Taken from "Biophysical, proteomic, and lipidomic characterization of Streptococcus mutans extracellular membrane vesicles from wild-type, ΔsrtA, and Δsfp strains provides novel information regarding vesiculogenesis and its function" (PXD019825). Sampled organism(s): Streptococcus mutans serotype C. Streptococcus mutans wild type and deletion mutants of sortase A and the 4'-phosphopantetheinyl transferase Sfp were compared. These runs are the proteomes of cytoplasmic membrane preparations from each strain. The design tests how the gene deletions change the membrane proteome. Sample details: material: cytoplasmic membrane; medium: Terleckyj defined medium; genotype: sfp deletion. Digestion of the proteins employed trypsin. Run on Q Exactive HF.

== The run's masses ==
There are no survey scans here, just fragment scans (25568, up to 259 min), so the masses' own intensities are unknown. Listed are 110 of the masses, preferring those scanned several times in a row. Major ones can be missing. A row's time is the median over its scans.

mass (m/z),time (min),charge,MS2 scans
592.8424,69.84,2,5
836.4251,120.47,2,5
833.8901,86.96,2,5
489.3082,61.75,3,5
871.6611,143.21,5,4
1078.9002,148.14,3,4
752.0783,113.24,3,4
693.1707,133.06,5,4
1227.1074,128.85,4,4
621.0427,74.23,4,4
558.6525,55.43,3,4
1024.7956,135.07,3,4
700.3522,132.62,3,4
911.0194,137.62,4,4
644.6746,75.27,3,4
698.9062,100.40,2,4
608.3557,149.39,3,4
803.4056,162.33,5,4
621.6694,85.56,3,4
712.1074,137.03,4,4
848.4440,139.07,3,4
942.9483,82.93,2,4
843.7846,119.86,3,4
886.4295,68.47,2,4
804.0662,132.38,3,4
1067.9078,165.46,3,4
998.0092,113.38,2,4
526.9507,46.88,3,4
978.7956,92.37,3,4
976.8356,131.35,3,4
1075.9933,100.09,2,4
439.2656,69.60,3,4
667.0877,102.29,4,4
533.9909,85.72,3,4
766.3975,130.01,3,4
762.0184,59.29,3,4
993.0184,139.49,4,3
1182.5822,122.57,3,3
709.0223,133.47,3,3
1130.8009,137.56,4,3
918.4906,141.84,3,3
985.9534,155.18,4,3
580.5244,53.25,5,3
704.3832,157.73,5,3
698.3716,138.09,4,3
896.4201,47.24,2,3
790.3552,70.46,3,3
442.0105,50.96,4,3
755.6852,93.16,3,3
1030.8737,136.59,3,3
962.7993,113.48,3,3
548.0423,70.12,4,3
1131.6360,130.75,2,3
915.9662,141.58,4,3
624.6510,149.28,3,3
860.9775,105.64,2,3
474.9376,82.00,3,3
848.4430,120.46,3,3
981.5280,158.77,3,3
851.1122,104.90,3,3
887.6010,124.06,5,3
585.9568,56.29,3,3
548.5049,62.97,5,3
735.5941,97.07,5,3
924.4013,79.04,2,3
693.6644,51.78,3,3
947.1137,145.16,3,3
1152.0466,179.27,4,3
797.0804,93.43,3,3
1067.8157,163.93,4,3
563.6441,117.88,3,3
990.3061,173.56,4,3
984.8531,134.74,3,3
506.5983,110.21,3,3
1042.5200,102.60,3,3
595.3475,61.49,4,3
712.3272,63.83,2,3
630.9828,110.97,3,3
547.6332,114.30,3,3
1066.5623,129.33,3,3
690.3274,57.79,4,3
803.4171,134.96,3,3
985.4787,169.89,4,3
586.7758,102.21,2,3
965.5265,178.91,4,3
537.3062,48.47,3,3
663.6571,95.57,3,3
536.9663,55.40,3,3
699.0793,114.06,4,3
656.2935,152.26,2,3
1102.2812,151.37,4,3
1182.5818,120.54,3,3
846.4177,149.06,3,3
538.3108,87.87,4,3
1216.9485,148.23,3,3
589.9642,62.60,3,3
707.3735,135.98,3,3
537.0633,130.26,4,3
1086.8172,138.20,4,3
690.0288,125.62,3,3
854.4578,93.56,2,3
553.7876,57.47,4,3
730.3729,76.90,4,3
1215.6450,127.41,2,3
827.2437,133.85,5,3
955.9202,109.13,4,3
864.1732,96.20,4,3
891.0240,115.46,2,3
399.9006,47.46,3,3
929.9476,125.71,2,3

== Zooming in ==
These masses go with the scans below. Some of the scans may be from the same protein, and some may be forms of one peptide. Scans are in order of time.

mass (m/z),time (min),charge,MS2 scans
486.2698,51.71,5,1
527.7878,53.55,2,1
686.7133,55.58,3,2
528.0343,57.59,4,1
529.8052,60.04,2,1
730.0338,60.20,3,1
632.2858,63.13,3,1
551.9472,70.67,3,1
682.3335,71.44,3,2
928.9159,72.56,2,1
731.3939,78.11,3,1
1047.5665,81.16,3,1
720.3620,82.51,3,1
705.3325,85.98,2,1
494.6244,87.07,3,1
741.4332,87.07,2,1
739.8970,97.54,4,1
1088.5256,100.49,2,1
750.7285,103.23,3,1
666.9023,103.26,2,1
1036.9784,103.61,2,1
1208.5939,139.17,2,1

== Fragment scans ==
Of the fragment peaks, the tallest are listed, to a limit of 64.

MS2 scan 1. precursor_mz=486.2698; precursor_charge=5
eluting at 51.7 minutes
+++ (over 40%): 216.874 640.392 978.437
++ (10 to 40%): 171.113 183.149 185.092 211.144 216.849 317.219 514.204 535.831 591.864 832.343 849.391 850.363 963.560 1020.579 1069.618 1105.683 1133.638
Rank 1: AVEMDRFNGKPLISRPVAEGIK (highly likely)
Protein: IIABC fructose/xylitol-PTS (fxpC, Q8KWT9)
Fragment matches:
b2	171.113
y3	317.219
y11 2+	591.864
y12 2+	640.392
b7	849.391

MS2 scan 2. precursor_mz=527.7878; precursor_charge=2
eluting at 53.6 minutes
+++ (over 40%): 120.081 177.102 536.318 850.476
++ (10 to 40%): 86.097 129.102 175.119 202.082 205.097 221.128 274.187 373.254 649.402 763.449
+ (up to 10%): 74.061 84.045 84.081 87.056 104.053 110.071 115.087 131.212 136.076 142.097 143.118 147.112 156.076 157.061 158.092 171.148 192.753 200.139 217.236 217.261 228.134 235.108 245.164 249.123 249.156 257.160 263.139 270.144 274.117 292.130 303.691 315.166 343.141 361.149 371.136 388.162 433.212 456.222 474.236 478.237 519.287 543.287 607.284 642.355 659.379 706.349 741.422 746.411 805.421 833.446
Rank 1: GFSNIYVVR (almost certain)
Protein: Sulfatase N-terminal domain-containing protein (SMU_775c, Q8DUW6)
Fragment matches:
immonium L/I	86.097
immonium N	87.056
immonium F	120.081
immonium Y	136.076
y1-NH3	158.092
y1	175.119
a2	177.102
internal-NI-CO	200.139
internal-SN	202.082
b2	205.097
internal-NI	228.134
internal-FS	235.108
y2-NH3	257.160
internal-YV	263.139
b3-H2O	274.117
y2	274.187
b3	292.130
internal-SNI	315.166
y3	373.254
b4-H2O	388.162
y4-NH3	519.287
y4	536.318
y5	649.402
y6-NH3	746.411
y6	763.449
y7-NH3	833.446
y7	850.476

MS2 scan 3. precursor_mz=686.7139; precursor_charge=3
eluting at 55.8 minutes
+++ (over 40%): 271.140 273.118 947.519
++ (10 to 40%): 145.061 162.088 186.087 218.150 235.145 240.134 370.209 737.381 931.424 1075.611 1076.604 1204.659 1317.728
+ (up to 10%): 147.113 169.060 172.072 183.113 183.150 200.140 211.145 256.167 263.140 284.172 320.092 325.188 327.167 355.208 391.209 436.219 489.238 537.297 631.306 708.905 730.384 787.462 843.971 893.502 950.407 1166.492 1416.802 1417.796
Rank 1: SGQVNGVVLEKPIAEGYVAK (almost certain)
Protein: Transporter substrate-binding domain-containing protein (IGS65_004050, A0AAX1K4K2)
Fragment matches:
b2	145.061
y1	147.113
internal-NG	172.072
internal-PI-CO	183.150
internal-GQ	186.087
y2-H2O	200.140
internal-PI	211.145
y2	218.150
internal-YV-CO	235.145
internal-GVV	256.167
internal-YV	263.140
internal-VNG	271.140
b3	273.118
internal-VNGV	370.209
y5	537.297
internal-PIAEGY	631.306
y13 2+	708.905
y7	737.381
y16 2+	843.971
y17 2+	893.502
y9	947.519
y10	1075.611
y11	1204.659
y12	1317.728
y13	1416.802
y13 isotope	1417.796

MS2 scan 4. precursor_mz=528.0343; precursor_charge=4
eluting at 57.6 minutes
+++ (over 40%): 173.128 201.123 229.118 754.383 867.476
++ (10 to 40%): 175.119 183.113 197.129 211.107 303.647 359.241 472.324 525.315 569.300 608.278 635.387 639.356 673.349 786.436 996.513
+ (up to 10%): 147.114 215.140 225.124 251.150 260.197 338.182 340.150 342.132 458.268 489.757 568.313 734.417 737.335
Rank 1: SIQKTDLVEVELDNGAHLK (almost certain)
Protein: Alkyl hydroperoxide reductase subunit F (ahpF, A0AAX1K4L4)
Fragment matches:
y1	147.114
a2	173.128
b2-H2O	183.113
b2	201.123
internal-DL	229.118
internal-HL	251.150
y2	260.197
y9-H2O 2+	489.757
y5	525.315
y6	639.356
b6	673.349
y7	754.383
b7	786.436
y8	867.476
y9	996.513

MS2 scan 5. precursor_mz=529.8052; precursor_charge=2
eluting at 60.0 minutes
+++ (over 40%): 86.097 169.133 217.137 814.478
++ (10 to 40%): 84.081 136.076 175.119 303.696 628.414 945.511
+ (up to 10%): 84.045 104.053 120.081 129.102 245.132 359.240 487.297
Rank 1: IMGEVGILAR (almost certain)
Protein: ATP-grasp domain-containing protein (SMU_1321c, Q8DTL4)
Fragment matches:
immonium E-H2O	84.045
immonium L/I	86.097
immonium M	104.053
y1	175.119
a2	217.137
b2	245.132
y3	359.240
y6	628.414
y8	814.478
y9	945.511

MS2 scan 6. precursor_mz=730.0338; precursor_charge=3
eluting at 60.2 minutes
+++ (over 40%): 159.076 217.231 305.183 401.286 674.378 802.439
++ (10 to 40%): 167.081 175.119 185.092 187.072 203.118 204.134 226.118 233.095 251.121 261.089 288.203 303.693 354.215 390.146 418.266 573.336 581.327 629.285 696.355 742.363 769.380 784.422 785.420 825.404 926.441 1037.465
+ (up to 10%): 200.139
Rank 1: DAADKQLNTSDNIQTGDLLR (almost certain)
Protein: Sulfatase N-terminal domain-containing protein (SMU_775c, Q8DUW6)
Fragment matches:
a2	159.076
y1	175.119
b2	187.072
b5 2+	251.121
y2	288.203
y3	401.286
y5	573.336
b6	629.285
y6	674.378
b7	742.363
y7-H2O	784.422
y7-NH3	785.420
y7	802.439
Likely also present: EMFMNPQKQETEDYITGK (3+, m/z 730.33): y2 204.134, b2 261.089, y3 305.183, y4 418.266, y5 581.327, y6 696.355, y8 926.441

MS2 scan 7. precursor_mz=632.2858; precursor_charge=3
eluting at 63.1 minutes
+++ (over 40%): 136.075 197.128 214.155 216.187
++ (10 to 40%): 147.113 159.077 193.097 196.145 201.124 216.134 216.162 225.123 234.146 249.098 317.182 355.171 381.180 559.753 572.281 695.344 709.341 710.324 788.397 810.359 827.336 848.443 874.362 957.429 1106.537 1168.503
Rank 1: QLGYQHFFDQSYM[+15.9949]SK (highly likely)
Protein: Sulfatase N-terminal domain-containing protein (SMU_775c, Q8DUW6)
Fragment matches:
immonium Y	136.075
y1	147.113
a2	214.155
y2-H2O	216.134
b2-NH3	225.123
y2	234.146
y3-CH4SO	317.182
b6-H2O 2+	355.171
y3	381.180
b9-H2O 2+	559.753
b5-H2O	572.281
b6-H2O	709.341
b6-NH3	710.324
y7-CH4SO	810.359
y7	874.362
y8-CH4SO	957.429
y9	1168.503

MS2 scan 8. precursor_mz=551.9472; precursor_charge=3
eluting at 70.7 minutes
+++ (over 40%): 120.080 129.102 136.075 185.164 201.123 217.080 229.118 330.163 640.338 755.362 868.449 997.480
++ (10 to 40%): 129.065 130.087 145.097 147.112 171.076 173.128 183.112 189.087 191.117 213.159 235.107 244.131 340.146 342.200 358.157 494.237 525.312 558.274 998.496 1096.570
Rank 1: TDLVEVELDN[+0.9840]GAHLK (almost certain)
Protein: Alkyl hydroperoxide reductase subunit F (ahpF, A0AAX1K4L4)
Fragment matches:
internal-GA	129.065
y1-H2O	129.102
y1-NH3	130.087
y1	147.112
internal-LV-CO	185.164
a2	189.087
internal-DL-CO	201.123
internal-LV	213.159
b2	217.080
internal-DL	229.118
b3	330.163
internal-EVE-H2O	340.146
internal-LVE	342.200
internal-EVE	358.157
y5	525.312
b5	558.274
y6	640.338
y7	755.362
y8	868.449
y9	997.480

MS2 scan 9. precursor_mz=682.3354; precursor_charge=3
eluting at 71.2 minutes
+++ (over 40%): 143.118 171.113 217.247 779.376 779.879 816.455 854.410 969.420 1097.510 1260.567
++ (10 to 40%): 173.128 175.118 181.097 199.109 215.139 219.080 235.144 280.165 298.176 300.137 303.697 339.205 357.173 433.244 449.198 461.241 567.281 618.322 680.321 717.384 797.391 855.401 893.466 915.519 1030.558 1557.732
Rank 1: GIMSVPTVYKDGTEFTSGR (almost certain)
Protein: Alkyl hydroperoxide reductase subunit F (ahpF, A0AAX1K4L4)
Fragment matches:
a2	143.118
b2	171.113
y1	175.118
internal-MS	219.080
internal-VPT-H2O	280.165
internal-VPT	298.176
y5	567.281
y12 2+	680.321
y14 2+	779.376
y14 2+ isotope	779.879
y7	797.391
y8	854.410
b16-NH3 2+	855.401
y9	969.420
y10	1097.510
y11	1260.567
y14	1557.732

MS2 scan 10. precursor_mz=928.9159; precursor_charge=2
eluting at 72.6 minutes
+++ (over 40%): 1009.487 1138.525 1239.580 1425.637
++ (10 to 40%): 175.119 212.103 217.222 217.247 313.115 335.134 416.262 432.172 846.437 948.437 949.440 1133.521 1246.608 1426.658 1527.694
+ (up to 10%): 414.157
Rank 1: DSQTWTEYNNAMLQR (almost certain)
Protein: Sulfatase N-terminal domain-containing protein (SMU_775c, Q8DUW6)
Fragment matches:
y1	175.119
b3-H2O	313.115
b4-H2O	414.157
y3	416.262
b4	432.172
y8	1009.487
y9	1138.525
y10	1239.580

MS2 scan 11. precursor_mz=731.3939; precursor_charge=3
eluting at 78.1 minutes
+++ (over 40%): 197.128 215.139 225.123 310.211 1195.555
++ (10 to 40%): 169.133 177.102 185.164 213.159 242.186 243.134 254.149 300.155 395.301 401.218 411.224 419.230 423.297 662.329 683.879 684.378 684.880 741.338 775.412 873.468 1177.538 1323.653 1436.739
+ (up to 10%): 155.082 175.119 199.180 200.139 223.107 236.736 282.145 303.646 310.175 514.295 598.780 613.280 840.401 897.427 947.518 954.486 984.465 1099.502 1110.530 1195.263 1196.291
Rank 1: ELGFPVIIKPNSGVGASDTYK (almost certain)
Protein: ATP-grasp domain-containing protein (SMU_1321c, Q8DTL4)
Fragment matches:
internal-PV-CO	169.133
internal-VI-CO	185.164
internal-PV	197.128
internal-VI	213.159
a2	215.139
b2-H2O	225.123
internal-IK	242.186
b2	243.134
b3-H2O	282.145
b3	300.155
y2	310.175
internal-PVI	310.211
internal-GFPV	401.218
y3	411.224
internal-PVII	423.297
y5	613.280
y13 2+	662.329
y7	741.338
y15 2+	775.412
y8	840.401
y17 2+	873.468
y9	897.427
y10	984.465
y12-H2O	1177.538
y12	1195.555
y13	1323.653
y14	1436.739

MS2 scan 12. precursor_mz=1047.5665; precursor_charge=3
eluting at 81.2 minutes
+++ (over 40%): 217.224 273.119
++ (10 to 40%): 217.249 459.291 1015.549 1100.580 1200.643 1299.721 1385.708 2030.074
Rank 1: no peptide assigned

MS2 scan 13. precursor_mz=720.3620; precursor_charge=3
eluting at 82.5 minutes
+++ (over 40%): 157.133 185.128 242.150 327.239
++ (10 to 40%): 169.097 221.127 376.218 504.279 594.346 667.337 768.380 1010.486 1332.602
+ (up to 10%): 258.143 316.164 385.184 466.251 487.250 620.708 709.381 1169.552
Rank 1: ALGLPAFSAYSANQTYQTQK (highly likely)
Protein: Sulfatase N-terminal domain-containing protein (SMU_775c, Q8DUW6)
Fragment matches:
a2	157.133
internal-PA	169.097
b2	185.128
b3	242.150
y2-NH3	258.143
internal-PAF	316.164
y3	376.218
y4-NH3	487.250
y4	504.279
y5	667.337
y6	768.380
y8	1010.486

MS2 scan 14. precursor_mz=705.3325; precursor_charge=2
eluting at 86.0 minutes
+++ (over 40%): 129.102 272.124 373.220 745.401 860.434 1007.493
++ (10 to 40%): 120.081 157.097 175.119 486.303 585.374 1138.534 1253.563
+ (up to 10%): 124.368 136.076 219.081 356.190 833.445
Rank 1: GVDMFDC[+57.0215]VLPTR (almost certain)
Protein: Queuine tRNA-ribosyltransferase (tgt, Q8DVZ3)
Fragment matches:
immonium F	120.081
a2	129.102
b2	157.097
y1	175.119
b3	272.124
y3-NH3	356.190
y3	373.220
y4	486.303
y5	585.374
y6	745.401
y7	860.434
y8	1007.493
y9	1138.534
y10	1253.563

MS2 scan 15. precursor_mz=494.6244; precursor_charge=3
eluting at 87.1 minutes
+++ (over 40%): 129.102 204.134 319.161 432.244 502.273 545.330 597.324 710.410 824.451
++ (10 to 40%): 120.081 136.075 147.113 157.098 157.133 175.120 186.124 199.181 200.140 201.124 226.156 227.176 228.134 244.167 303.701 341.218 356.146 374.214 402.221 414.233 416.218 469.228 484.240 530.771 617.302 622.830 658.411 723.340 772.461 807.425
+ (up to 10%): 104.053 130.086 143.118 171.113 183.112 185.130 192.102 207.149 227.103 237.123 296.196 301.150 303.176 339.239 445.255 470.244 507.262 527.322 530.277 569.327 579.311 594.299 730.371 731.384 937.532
Rank 1: KPEELINIILDGK (almost certain)
Protein: IIABC fructose/xylitol-PTS (fxpC, Q8KWT9)
Fragment matches:
y1-H2O	129.102
y1-NH3	130.086
y1	147.113
y2-H2O	186.124
internal-LI-CO	199.181
internal-IN-CO	200.140
y2	204.134
b2	226.156
internal-PE	227.103
internal-LI	227.176
internal-IN	228.134
y3-H2O	301.150
y3	319.161
internal-LIN	341.218
internal-PEE	356.146
y4-H2O	414.233
y4	432.244
internal-PEEL	469.228
b4	484.240
y5-H2O	527.322
y5	545.330
a5	569.327
b5-H2O	579.311
b5	597.324
y6	658.411
b6	710.410
y7	772.461
b7-NH3	807.425
b7	824.451
b8	937.532

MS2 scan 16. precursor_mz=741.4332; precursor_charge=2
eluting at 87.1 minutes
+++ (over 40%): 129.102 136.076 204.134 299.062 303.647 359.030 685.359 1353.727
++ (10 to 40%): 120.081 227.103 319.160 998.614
Rank 1: KPEELINIILDGK (highly likely)
Protein: IIABC fructose/xylitol-PTS (fxpC, Q8KWT9)
Fragment matches:
y1-H2O	129.102
y2	204.134
y3	319.160
y9	998.614

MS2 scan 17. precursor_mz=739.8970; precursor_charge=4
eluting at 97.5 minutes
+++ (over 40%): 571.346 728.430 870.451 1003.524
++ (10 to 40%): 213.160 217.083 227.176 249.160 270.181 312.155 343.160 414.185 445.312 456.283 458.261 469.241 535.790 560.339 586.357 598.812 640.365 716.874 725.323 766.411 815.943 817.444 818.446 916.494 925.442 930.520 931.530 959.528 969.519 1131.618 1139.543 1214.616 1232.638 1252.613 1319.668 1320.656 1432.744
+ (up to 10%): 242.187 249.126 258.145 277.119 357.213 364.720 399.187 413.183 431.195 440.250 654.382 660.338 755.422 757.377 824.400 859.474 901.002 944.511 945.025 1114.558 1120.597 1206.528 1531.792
Rank 1: no confident match
A peptide near this m/z would explain some peaks: DTLKIPSDVTSGIVVLSTQSGMPADGKLK (4+, m/z 740.15): b2 217.083, y4 445.312, b4 458.261, y5 560.339, b5 571.346, y7 728.430, y8 859.474, b8 870.451, y9 916.494, b9 969.519, y10 1003.524, y12 1232.638, y13 1319.668, y14 1432.744

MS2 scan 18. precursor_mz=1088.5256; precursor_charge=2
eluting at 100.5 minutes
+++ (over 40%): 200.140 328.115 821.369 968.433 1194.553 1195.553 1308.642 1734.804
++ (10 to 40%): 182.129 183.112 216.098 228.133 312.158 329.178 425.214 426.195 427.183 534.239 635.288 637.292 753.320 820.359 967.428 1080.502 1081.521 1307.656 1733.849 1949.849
Rank 1: QVTNPDDVINLFNATEEEK (almost certain)
Protein: IIABC fructose/xylitol-PTS (fxpC, Q8KWT9)
Fragment matches:
a2	200.140
internal-TN	216.098
b2	228.133
b3-NH3	312.158
internal-PDD	328.115
b3	329.178
b4-H2O	425.214
b4-NH3	426.195
internal-PDDV	427.183
y4	534.239
y5	635.288
b6-H2O	637.292
b7-NH3	753.320
y7	820.359
y8	967.428
y9	1080.502
y10	1194.553
y11	1307.656
y15	1733.849

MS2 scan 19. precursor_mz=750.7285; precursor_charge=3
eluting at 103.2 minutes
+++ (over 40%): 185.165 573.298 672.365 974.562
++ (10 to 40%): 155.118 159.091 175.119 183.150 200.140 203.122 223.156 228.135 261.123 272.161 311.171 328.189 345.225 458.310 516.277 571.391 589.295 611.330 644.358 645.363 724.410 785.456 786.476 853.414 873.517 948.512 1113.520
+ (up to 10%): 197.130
Rank 1: NITISVNQGEFVYLVGPSGAGK (highly likely)
Protein: Cell division ATP-binding protein FtsE (ftsE, A0AAX1K3Y1)
Fragment matches:
a2	200.140
b2	228.135
b3-H2O	311.171
y6	516.277
y7	573.298
y8	672.365
y9	785.456
y10	948.512
Likely also present: KIFDFSDPYYTSNTLLAVR (3+, m/z 750.72): y1 175.119, y3 345.225, y4 458.310, y5 571.391, y7 786.476, y8 873.517, y9 974.562, b9 1113.520

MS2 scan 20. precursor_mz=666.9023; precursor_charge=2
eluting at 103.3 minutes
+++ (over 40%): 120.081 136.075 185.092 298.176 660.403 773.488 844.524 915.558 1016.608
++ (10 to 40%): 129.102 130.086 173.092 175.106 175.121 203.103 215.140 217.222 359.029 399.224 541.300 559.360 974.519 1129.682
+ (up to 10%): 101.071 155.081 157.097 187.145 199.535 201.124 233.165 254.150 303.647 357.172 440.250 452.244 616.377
Rank 1: TTLTAAITTVLAR via the M+1 peak (highly likely)
Protein: Elongation factor Tu (tuf, P72483)
Fragment matches:
internal-TA-H2O	155.081
internal-TA	173.092
a2	175.106
y1	175.121
b2-H2O	185.092
internal-TL-CO	187.145
internal-TV	201.124
b2	203.103
internal-TL	215.140
b3-H2O	298.176
b4-H2O	399.224
b6-H2O	541.300
y5	559.360
y6	660.403
y7	773.488
y8	844.524
y9	915.558
y10	1016.608
y11	1129.682

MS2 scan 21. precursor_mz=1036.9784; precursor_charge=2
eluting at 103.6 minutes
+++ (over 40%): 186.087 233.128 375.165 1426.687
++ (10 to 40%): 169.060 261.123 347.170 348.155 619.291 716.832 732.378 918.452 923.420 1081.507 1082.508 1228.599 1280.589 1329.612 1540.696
Rank 1: NASPYNPTFYWLDVEEK (highly likely)
Protein: Glycoside hydrolase family 25 protein (IGS65_004515, A0AAX1K624)
Fragment matches:
b2-NH3	169.060
b2	186.087
internal-PY-CO	233.128
internal-PY	261.123
internal-SPY	348.155
internal-PYN	375.165
y5	619.291
y6	732.378
y7	918.452
y8	1081.507
y8 isotope	1082.508
y9	1228.599
y10	1329.612
y11	1426.687

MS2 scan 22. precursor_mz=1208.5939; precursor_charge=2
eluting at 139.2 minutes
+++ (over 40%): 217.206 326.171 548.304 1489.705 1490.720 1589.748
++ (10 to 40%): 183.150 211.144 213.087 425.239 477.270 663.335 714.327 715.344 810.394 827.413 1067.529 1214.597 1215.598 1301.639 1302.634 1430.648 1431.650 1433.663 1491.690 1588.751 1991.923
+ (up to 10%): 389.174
Rank 1: not identified

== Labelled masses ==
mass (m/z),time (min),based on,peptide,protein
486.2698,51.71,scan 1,AVEMDRFNGKPLISRPVAEGIK,fxpC
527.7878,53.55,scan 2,GFSNIYVVR,Sulfatase N-terminal domain-containing protein (Q8DUW6)
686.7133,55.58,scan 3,SGQVNGVVLEKPIAEGYVAK,Transporter substrate-binding domain-containing protein (A0AAX1K4K2)
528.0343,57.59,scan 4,SIQKTDLVEVELDNGAHLK,ahpF
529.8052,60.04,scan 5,IMGEVGILAR,ATP-grasp domain-containing protein (Q8DTL4)
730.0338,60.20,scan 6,DAADKQLNTSDNIQTGDLLR,Sulfatase N-terminal domain-containing protein (Q8DUW6)
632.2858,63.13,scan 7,QLGYQHFFDQSYM[+15.9949]SK,Sulfatase N-terminal domain-containing protein (Q8DUW6)
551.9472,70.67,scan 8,TDLVEVELDN[+0.9840]GAHLK,ahpF
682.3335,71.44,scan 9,GIMSVPTVYKDGTEFTSGR,ahpF
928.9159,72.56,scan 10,DSQTWTEYNNAMLQR,Sulfatase N-terminal domain-containing protein (Q8DUW6)
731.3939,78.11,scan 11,ELGFPVIIKPNSGVGASDTYK,ATP-grasp domain-containing protein (Q8DTL4)
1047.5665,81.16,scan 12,not assigned,-
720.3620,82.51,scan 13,ALGLPAFSAYSANQTYQTQK,Sulfatase N-terminal domain-containing protein (Q8DUW6)
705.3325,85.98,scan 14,GVDMFDC[+57.0215]VLPTR,tgt
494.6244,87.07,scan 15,KPEELINIILDGK,fxpC
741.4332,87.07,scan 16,KPEELINIILDGK,fxpC
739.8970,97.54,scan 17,not assigned,-
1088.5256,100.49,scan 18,QVTNPDDVINLFNATEEEK,fxpC
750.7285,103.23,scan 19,NITISVNQGEFVYLVGPSGAGK,ftsE
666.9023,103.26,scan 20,TTLTAAITTVLAR via the M+1 peak,tuf
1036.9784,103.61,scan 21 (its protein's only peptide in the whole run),NASPYNPTFYWLDVEEK,Glycoside hydrolase family 25 protein (A0AAX1K624) (rests on one peptide)
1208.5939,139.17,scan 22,not assigned,-

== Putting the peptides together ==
- Scans 1, 15, 16 and 18: 3 peptides of IIABC fructose/xylitol-PTS (fxpC, Q8KWT9). These scans cover residues 135-153 and 232-266 of its 655 residues.
- Scans 2, 6, 7, 10 and 13: 5 peptides of Sulfatase N-terminal domain-containing protein (SMU_775c, Q8DUW6). These scans cover residues 191-219, 373-387, 507-521 and 622-641 of its 717 residues.
- Scans 4, 8 and 9: 3 peptides of Alkyl hydroperoxide reductase subunit F (ahpF, A0AAX1K4L4). These scans cover residues 166-184 and 288-306 of its 510 residues.
- Scans 5 and 11: 2 peptides of ATP-grasp domain-containing protein (SMU_1321c, Q8DTL4). These scans cover residues 149-169 and 365-374 of its 392 residues.